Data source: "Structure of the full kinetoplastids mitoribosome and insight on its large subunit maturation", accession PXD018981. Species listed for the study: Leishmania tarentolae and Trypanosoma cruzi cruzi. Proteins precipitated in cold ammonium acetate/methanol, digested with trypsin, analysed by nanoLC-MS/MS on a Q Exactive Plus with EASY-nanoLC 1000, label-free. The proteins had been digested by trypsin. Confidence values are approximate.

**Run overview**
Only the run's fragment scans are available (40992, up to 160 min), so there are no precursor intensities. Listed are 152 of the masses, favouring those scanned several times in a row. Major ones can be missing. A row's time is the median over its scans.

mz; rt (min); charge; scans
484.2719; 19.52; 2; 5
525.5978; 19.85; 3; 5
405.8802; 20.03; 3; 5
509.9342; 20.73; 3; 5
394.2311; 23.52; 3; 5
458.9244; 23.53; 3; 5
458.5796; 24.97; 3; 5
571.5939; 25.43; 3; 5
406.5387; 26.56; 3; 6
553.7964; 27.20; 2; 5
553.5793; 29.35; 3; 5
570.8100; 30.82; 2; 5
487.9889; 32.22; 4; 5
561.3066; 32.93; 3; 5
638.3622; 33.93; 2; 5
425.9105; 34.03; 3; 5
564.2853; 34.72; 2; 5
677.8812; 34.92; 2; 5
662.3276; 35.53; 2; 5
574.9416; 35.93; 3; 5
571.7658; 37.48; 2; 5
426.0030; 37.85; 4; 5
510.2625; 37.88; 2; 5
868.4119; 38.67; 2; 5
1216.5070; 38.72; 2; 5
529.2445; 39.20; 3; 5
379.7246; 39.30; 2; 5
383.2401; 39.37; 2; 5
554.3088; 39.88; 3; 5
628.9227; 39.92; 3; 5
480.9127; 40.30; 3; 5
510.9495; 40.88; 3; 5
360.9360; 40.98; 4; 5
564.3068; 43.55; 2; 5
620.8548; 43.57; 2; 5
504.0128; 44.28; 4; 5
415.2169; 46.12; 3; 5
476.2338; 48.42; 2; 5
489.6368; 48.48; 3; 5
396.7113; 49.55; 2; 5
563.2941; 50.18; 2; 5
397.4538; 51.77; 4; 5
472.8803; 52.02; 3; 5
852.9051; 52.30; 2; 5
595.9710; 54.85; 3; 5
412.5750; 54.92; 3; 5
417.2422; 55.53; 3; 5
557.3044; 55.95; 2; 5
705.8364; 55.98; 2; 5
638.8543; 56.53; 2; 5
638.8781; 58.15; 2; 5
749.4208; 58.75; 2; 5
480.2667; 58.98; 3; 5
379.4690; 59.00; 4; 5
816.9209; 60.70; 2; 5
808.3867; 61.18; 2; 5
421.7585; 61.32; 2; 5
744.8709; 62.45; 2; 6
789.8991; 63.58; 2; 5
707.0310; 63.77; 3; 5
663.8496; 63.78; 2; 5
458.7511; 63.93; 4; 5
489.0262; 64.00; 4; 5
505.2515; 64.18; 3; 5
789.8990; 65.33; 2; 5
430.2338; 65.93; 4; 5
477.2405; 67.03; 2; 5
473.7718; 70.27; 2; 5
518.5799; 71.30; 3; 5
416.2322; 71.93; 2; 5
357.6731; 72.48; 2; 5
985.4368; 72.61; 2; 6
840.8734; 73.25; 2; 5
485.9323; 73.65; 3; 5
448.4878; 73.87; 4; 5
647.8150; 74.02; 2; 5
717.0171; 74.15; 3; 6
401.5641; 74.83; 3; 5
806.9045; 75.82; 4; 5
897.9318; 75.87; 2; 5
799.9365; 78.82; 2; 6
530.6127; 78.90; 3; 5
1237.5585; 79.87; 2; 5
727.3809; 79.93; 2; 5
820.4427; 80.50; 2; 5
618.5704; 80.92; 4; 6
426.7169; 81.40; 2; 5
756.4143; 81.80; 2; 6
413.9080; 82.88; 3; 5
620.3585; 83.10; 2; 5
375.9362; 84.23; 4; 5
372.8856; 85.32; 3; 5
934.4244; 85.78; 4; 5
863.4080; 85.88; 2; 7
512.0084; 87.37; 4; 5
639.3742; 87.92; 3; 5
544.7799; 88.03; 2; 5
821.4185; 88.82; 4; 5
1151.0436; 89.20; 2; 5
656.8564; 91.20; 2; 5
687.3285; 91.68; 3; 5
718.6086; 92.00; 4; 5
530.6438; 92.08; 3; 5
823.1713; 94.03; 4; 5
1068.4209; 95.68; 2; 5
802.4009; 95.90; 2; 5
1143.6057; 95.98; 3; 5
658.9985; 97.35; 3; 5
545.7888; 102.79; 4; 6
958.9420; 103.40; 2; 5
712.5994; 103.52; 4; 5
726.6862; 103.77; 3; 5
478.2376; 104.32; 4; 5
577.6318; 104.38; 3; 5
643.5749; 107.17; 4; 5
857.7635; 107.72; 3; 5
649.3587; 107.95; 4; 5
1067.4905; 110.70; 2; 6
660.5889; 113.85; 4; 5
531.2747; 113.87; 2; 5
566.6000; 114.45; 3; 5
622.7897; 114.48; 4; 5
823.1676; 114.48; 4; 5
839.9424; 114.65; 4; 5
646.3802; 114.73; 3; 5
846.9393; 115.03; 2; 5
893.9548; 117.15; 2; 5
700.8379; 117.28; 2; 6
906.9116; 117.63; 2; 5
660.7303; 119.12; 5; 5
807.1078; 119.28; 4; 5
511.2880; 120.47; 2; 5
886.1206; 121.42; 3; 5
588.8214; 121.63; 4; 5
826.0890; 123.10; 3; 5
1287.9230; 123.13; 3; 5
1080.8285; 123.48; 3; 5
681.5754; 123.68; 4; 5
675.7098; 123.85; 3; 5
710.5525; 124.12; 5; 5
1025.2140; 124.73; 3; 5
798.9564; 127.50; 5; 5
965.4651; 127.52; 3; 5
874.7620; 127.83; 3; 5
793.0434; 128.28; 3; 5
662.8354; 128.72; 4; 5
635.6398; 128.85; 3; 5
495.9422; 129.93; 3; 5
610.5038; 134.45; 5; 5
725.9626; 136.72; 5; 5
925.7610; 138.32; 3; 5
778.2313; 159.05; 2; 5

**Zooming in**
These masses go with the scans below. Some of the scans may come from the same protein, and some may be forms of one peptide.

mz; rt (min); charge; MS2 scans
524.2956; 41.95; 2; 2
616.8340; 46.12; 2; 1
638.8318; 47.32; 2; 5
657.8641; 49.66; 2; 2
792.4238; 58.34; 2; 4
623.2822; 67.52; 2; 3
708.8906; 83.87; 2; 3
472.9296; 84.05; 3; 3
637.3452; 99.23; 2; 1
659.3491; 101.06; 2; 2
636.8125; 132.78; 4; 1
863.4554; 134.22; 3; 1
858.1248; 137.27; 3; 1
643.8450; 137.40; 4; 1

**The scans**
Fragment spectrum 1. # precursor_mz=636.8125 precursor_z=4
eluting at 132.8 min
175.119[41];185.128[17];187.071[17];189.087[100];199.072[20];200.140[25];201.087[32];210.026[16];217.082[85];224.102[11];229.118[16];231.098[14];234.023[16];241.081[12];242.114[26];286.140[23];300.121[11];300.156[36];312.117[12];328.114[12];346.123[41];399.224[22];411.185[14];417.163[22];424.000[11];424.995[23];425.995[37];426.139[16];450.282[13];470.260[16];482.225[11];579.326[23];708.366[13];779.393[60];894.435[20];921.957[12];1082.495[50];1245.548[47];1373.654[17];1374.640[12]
Explained peaks:
y9: 1082.495
y10: 1245.548
y1: 175.119
SEE internal: 346.123
ALD internal: 300.156
b3-H2O: 242.114
y4: 579.326
DAV internal: 286.140
LDAV internal: 399.224
SEEA internal: 417.163
y7: 894.435
y11: 1373.654
y5: 708.366
y3: 450.282
y16²⁺: 921.957
SEE-H2O internal: 328.114
Peptide: ATSEEALDAVLAKYGMDAEEFKR (secure)

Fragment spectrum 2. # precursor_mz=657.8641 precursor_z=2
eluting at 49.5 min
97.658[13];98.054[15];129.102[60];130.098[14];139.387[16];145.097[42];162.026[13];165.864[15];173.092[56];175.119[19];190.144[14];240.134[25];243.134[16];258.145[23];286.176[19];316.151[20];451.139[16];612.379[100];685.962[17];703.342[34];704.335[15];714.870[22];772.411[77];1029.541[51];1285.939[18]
Explained peaks:
y6: 612.379
y7: 772.411
b2: 173.092
y9: 1029.541
a2: 145.097
b6: 703.342
EK-H2O internal: 240.134
EK internal: 258.145
b3: 286.176
y1: 175.119
IE internal: 243.134
Peptide: TAIEKC[+57.0215]PGVIAR (probable)

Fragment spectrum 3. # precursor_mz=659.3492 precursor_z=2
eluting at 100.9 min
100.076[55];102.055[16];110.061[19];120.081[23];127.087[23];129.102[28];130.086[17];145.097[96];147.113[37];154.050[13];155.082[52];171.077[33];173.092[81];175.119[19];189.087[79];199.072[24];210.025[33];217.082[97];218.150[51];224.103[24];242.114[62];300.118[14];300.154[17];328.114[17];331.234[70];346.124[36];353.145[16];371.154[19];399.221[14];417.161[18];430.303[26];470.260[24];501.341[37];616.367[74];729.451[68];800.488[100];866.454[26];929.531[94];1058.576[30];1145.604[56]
Explained peaks:
y8: 800.488
SE internal: 217.082
a2: 145.097
y9: 929.531
b2: 173.092
TS internal: 189.087
y6: 616.367
y3: 331.234
y7: 729.451
b3-H2O: 242.114
y11: 1145.604
b2-H2O: 155.082
y2: 218.150
y1: 147.113
y5: 501.341
SEE internal: 346.124
TS-H2O internal: 171.077
y10: 1058.576
y1-H2O: 129.102
y4: 430.303
SE-H2O internal: 199.072
b4-H2O: 371.154
SEEA internal: 417.161
SEE-H2O internal: 328.114
ALD internal: 300.154
y1-NH3: 130.086
immonium E: 102.055
LDAV internal: 399.221
Peptide: ATSEEALDAVLAK (secure)

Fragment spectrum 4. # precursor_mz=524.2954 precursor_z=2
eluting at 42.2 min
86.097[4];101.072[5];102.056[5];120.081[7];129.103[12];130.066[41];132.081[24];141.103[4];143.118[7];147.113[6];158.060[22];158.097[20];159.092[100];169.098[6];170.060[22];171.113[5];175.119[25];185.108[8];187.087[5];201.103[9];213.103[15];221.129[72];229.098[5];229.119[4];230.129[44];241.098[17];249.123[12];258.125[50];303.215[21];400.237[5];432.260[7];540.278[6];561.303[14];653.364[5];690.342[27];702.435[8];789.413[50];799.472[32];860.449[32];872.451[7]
Explained peaks:
a2: 221.129
y7: 799.472
y1-H2O: 129.103
b2: 249.123
immonium F: 120.081
y1: 147.113
y7²⁺: 400.237
immonium E: 102.056
immonium L/I: 86.097
Peptide: TFPAENKIK (probable)
Probable co-eluting peptide: WAVEEEKR (2+), giving y1 175.119, b2 258.125, y2 303.215, y3 432.260, y4 561.303, y5 690.342, y6 789.413, y7 860.449

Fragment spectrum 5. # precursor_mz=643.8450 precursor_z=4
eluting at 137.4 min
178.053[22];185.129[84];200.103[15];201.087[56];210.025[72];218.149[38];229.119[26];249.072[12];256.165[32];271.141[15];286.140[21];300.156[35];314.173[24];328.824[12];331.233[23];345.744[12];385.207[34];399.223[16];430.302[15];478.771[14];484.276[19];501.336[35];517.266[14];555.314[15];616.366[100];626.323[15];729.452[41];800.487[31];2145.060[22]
Relative to scan 3, this peptide measures about 1254.67 Da heavier. Recurring here: that scan's y2, y3, y4, y5, y6, y7 and y8.
Explained peaks:
y6: 616.366
b2: 185.129
AE internal: 201.087
y7: 729.452
y2: 218.149
AEV internal: 300.156
y5: 501.336
b4: 385.207
b3: 256.165
y8: 800.487
EV internal: 229.119
LAE internal: 314.173
y3: 331.233
DAV internal: 286.140
b5: 484.276
LDAV internal: 399.223
y4: 430.302
AQA internal: 271.141
b6: 555.314
AQ internal: 200.103
Peptide: ALAEVAQAELMKATSEEALDAVLAK (secure)

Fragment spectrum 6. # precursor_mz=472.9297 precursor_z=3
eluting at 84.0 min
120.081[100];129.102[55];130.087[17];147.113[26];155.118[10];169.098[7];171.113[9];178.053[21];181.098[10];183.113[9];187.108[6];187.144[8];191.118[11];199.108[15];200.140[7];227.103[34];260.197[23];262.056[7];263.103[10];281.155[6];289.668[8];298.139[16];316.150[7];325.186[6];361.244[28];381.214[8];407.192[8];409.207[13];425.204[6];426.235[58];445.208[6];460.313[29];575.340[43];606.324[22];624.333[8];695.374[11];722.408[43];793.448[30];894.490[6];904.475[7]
Explained peaks:
immonium F: 120.081
b4: 426.235
y1-H2O: 129.102
y5: 575.340
y6: 722.408
PE internal: 227.103
y7: 793.448
y4: 460.313
y3: 361.244
y1: 147.113
y2: 260.197
b6-H2O: 606.324
y1-NH3: 130.087
APE internal: 298.139
PT internal: 199.108
b4-NH3: 409.207
b7: 695.374
PT-H2O internal: 181.098
FD internal: 263.103
b2-NH3: 183.113
PT-CO internal: 171.113
b6: 624.333
DVT internal: 316.150
AP internal: 169.098
b2: 200.140
y8: 894.490
PEPT internal: 425.204
Peptide: KAPEPTAFDVTLK (secure)

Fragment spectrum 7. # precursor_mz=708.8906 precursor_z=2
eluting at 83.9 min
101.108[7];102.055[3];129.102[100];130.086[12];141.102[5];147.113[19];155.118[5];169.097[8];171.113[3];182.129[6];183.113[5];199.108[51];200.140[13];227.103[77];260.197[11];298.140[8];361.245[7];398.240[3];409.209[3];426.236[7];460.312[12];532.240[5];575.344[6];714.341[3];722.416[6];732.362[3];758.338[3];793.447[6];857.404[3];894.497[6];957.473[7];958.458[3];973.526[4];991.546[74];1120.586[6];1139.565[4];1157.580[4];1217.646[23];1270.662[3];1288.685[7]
The same neutral mass as scan 6, in a different charge state and at about the same time. The peaks in common include scan 6's y1, y2, y3, y4, y5, y6, y7 and y8.
Explained peaks:
y1-H2O: 129.102
PE internal: 227.103
y9: 991.546
PT internal: 199.108
y11: 1217.646
y1: 147.113
b2: 200.140
y1-NH3: 130.086
y4: 460.312
y2: 260.197
APE internal: 298.140
AP internal: 169.097
b4: 426.236
y3: 361.245
y12: 1288.685
a1: 101.108
b9: 957.473
y6: 722.416
y5: 575.344
y7: 793.447
b2-H2O: 182.129
y8: 894.497
y10: 1120.586
b2-NH3: 183.113
PTAFD internal: 532.240
AP-CO internal: 141.102
y9-H2O: 973.526
b11-H2O: 1139.565
b11: 1157.580
PT-CO internal: 171.113
b4-NH3: 409.209
immonium E: 102.055
b12: 1270.662
a4: 398.240
Peptide: KAPEPTAFDVTLK (secure)

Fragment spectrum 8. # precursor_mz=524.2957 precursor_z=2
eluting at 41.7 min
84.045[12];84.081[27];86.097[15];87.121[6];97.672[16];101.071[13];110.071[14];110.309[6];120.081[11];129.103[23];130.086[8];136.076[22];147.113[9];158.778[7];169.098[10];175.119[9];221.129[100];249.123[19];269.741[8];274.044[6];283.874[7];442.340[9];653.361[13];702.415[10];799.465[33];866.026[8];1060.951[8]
Same precursor as scan 4 and at about the same time. The peaks in common include scan 4's b2, y1 and y7.
Explained peaks:
a2: 221.129
y7: 799.465
immonium K-NH3: 84.081
y1-H2O: 129.103
b2: 249.123
immonium L/I: 86.097
PAENKI internal: 653.361
immonium E-H2O: 84.045
immonium F: 120.081
y6: 702.415
PA internal: 169.098
y1: 147.113
y1-NH3: 130.086
Peptide: TFPAENKIK (probable)

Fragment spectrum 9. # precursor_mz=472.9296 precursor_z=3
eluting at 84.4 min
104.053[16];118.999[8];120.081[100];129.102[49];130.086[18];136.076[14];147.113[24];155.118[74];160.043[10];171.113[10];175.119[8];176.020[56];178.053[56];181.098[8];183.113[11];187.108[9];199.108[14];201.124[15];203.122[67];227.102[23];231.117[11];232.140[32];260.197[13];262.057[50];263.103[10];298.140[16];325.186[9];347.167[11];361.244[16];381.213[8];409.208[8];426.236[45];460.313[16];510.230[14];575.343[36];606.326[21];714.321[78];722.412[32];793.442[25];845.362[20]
The same precursor as scan 6 and at about the same time. Recurring here: scan 6's b4, y1, y2, y3, y4, y5, y6 and y7.
Explained peaks:
immonium F: 120.081
y1-H2O: 129.102
b4: 426.236
y5: 575.343
y6: 722.412
y7: 793.442
y1: 147.113
b6-H2O: 606.326
y1-NH3: 130.086
y3: 361.244
APE internal: 298.140
y4: 460.313
y2: 260.197
b2-NH3: 183.113
b4-NH3: 409.208
Peptide: KAPEPTAFDVTLK (secure)

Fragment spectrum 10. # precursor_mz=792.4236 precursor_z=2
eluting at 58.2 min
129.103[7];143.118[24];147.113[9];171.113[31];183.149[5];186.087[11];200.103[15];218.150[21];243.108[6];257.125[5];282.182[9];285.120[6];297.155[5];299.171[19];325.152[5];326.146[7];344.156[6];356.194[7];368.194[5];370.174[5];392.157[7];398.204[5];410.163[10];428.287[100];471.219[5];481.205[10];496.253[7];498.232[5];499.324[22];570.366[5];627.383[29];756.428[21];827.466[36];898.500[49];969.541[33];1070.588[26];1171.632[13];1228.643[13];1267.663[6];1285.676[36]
Explained peaks:
y4: 428.287
y10: 898.500
y9: 827.466
y15: 1285.676
y11: 969.541
b2: 171.113
y7: 627.383
y12: 1070.588
a2: 143.118
y5: 499.324
y8: 756.428
y2: 218.150
b3: 299.171
AQ internal: 200.103
y14: 1228.643
y13: 1171.632
QG internal: 186.087
y1: 147.113
APL internal: 282.182
y1-H2O: 129.103
b4: 356.194
b6-H2O: 496.253
QGG internal: 243.108
QGGT internal: 344.156
y15-H2O: 1267.663
y6: 570.366
AQG internal: 257.125
GAAP internal: 297.155
Peptide: VAQGGTTAAAEGAAPLAK (secure)

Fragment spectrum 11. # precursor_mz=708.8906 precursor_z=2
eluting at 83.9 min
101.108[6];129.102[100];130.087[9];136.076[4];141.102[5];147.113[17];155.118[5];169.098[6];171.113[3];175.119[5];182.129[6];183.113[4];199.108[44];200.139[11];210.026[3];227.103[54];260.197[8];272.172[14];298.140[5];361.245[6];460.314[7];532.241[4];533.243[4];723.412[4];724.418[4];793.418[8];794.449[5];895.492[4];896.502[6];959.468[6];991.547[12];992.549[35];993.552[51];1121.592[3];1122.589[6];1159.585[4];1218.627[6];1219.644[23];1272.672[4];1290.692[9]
The same precursor as scan 7 and at about the same time. Shared peaks include scan 7's b2, y1, y2, y3, y4 and y9.
Explained peaks:
y1-H2O: 129.102
y1: 147.113
y9: 991.547
b2: 200.139
y1-NH3: 130.087
y2: 260.197
y4: 460.314
a1: 101.108
b2-H2O: 182.129
y3: 361.245
b2-NH3: 183.113
Peptide: KAPEPTAFDVTLK (secure)

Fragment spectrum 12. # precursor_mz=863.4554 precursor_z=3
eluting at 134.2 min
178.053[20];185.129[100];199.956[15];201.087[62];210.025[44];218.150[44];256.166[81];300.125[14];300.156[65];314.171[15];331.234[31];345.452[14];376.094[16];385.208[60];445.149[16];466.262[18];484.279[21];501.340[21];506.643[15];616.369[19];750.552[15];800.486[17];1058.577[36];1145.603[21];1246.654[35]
Relative to scan 5, this peptide measures about 15.99 Da heavier. Shared peaks include scan 5's b3, b4, b5, y2, y3, y5, y6 and y8.
Explained peaks:
b2: 185.129
b3: 256.166
AEV internal: 300.156
AE internal: 201.087
b4: 385.208
y2: 218.150
y10: 1058.577
y12: 1246.654
y3: 331.234
y5: 501.340
b5: 484.279
y11: 1145.603
y6: 616.369
b5-H2O: 466.262
y8: 800.486
LAE internal: 314.171
Peptide: ALAEVAQAELM[+15.9949]KATSEEALDAVLAK (secure)

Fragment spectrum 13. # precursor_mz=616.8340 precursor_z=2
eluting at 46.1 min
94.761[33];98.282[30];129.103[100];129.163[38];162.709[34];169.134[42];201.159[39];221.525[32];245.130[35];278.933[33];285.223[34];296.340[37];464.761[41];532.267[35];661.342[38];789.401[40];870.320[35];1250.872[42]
Explained peaks:
y6: 789.401
y5: 661.342
b2: 245.130
Peptide: LMAKQVMQQR (probable)

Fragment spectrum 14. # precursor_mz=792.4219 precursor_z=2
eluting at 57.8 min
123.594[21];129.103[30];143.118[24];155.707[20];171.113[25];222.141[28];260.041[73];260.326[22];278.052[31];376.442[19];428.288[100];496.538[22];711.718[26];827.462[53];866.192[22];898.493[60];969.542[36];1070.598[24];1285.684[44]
The same precursor as scan 10 and at about the same time. Shared peaks include scan 10's b2, y4, y9, y10, y11, y12 and y15.
Explained peaks:
y4: 428.288
y10: 898.493
y9: 827.462
y15: 1285.684
y11: 969.542
y1-H2O: 129.103
b2: 171.113
a2: 143.118
y12: 1070.598
Peptide: VAQGGTTAAAEGAAPLAK (probable)

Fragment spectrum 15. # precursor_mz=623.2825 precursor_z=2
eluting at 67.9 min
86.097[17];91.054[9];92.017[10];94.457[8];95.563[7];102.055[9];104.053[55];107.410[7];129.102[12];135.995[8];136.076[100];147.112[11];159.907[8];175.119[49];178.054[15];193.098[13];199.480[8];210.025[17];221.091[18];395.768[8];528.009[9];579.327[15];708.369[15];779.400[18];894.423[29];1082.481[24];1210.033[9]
Relative to scan 1, the neutral mass is about 1298.67 Da lighter. The peaks in common include scan 1's y1, y4, y5, y7 and y9.
Explained peaks:
immonium Y: 136.076
immonium M: 104.053
y1: 175.119
y7: 894.423
y9: 1082.481
b2: 221.091
y6: 779.400
y5: 708.369
y4: 579.327
a2: 193.098
immonium E: 102.055
Peptide: YGMDAEEFKR (secure)

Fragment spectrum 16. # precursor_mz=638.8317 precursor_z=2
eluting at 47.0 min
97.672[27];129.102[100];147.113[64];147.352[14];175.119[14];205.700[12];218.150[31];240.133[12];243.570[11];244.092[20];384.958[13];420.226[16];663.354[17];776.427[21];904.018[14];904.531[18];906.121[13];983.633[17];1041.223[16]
Explained peaks:
y1-H2O: 129.102
y1: 147.113
y2: 218.150
y7: 776.427
b3: 244.092
y8: 904.531
y6: 663.354
y4: 420.226
Peptide: GDAEKLKDAMAK (secure)

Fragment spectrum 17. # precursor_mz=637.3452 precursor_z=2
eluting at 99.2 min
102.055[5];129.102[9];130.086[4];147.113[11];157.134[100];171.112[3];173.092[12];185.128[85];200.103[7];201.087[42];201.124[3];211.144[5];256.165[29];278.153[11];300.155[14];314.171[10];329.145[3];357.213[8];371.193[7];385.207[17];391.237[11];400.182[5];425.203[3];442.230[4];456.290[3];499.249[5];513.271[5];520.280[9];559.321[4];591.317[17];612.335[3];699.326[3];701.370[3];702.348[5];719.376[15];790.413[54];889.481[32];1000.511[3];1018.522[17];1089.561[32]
Relative to scan 5, this peptide measures about 1298.68 Da lighter. Shared peaks include scan 5's b2, b3 and b4.
Explained peaks:
a2: 157.134
b2: 185.128
y7: 790.413
AE internal: 201.087
y10: 1089.561
y8: 889.481
b3: 256.165
b4: 385.207
y9: 1018.522
y5: 591.317
y6: 719.376
AEV internal: 300.155
AE-CO internal: 173.092
y3: 391.237
y2: 278.153
y1: 147.113
LAE internal: 314.171
y1-H2O: 129.102
y4: 520.280
a4: 357.213
AEVA internal: 371.193
AQ internal: 200.103
immonium E: 102.055
y6-NH3: 702.348
AQAE internal: 400.182
QAEL internal: 442.230
y1-NH3: 130.086
y9-H2O: 1000.511
VA internal: 171.112
y6-H2O: 701.370
QAE internal: 329.145
Peptide: ALAEVAQAELMK (secure)

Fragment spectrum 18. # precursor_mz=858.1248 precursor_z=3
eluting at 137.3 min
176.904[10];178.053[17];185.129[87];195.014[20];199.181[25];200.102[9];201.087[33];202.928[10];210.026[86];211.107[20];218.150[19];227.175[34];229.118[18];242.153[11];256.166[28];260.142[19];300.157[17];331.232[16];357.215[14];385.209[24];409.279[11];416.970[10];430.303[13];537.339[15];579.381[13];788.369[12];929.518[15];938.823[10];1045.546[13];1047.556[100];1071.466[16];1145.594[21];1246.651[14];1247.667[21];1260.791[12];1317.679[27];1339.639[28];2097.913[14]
Same neutral mass as scan 5, in a different charge state and at about the same time. The peaks in common include scan 5's b2, b3, b4, y2, y3 and y4.
Explained peaks:
b2: 185.129
b3: 256.166
y13: 1317.679
b4: 385.209
y11: 1145.594
y2: 218.150
AEV internal: 300.157
y3: 331.232
y9: 929.518
a4: 357.215
y12: 1246.651
y4: 430.303
Peptide: ALAEVAQAELMKATSEEALDAVLAK (probable)

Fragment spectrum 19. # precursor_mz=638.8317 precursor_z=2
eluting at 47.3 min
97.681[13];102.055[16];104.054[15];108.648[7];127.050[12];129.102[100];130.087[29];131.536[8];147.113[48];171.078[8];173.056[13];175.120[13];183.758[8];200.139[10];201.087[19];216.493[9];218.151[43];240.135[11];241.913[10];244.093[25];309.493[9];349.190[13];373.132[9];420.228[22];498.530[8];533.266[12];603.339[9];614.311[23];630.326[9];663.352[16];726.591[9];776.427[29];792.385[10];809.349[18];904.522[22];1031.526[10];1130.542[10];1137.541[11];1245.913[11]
Same precursor as scan 16 and at about the same time. The peaks in common include that scan's b3, y1, y2, y4, y6, y7 and y8.
Explained peaks:
y1-H2O: 129.102
y1: 147.113
y2: 218.151
y7: 776.427
y1-NH3: 130.087
b3: 244.093
b6: 614.311
y4: 420.228
y8: 904.522
AE internal: 201.087
immonium E: 102.055
y6: 663.352
immonium M: 104.054
b2: 173.056
y3: 349.190
y2-H2O: 200.139
b11: 1130.542
b4: 373.132
precursor-NH3²⁺: 630.326
Peptide: GDAEKLKDAMAK (secure)

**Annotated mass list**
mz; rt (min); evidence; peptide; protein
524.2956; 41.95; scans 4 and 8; TFPAENKIK; Ribosomal protein l7/l12-like protein (A0A640KPU9)
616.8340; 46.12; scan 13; LMAKQVMQQR; 39S ribosomal protein L28, mitochondrial (A0A640KN30)
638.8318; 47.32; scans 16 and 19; GDAEKLKDAMAK; Ribosomal protein l7/l12-like protein (A0A640KPU9)
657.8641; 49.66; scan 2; TAIEKC[+57.0215]PGVIAR; Ribosomal protein l7/l12-like protein (A0A640KPU9)
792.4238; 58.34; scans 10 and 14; VAQGGTTAAAEGAAPLAK; Ribosomal protein l7/l12-like protein (A0A640KPU9)
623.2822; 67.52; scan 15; YGMDAEEFKR; 39S ribosomal protein L28, mitochondrial (A0A640KN30)
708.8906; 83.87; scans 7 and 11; KAPEPTAFDVTLK; Ribosomal protein l7/l12-like protein (A0A640KPU9)
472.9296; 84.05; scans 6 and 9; KAPEPTAFDVTLK; Ribosomal protein l7/l12-like protein (A0A640KPU9)
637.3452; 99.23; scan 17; ALAEVAQAELMK; 39S ribosomal protein L28, mitochondrial (A0A640KN30)
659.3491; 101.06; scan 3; ATSEEALDAVLAK; 39S ribosomal protein L28, mitochondrial (A0A640KN30)
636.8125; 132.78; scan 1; ATSEEALDAVLAKYGMDAEEFKR; 39S ribosomal protein L28, mitochondrial (A0A640KN30)
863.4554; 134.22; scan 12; ALAEVAQAELM[+15.9949]KATSEEALDAVLAK; 39S ribosomal protein L28, mitochondrial (A0A640KN30)
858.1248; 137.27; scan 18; ALAEVAQAELMKATSEEALDAVLAK; 39S ribosomal protein L28, mitochondrial (A0A640KN30)
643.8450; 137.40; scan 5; ALAEVAQAELMKATSEEALDAVLAK; 39S ribosomal protein L28, mitochondrial (A0A640KN30)

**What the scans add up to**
- Scans 1, 3, 5, 12, 13, 15, 17 and 18: 6 peptides of 39S ribosomal protein L28, mitochondrial (LtaPh_3027400, A0A640KN30). These scans cover residues 179-223 of its 234 residues.
- Scans 2, 4, 6, 7, 8, 9, 10, 11, 14, 16 and 19: 5 peptides of Ribosomal protein l7/l12-like protein (LtaPh_3133300, A0A640KPU9). These scans cover residues 118-157, 175-186 and 191-202 of its 210 residues.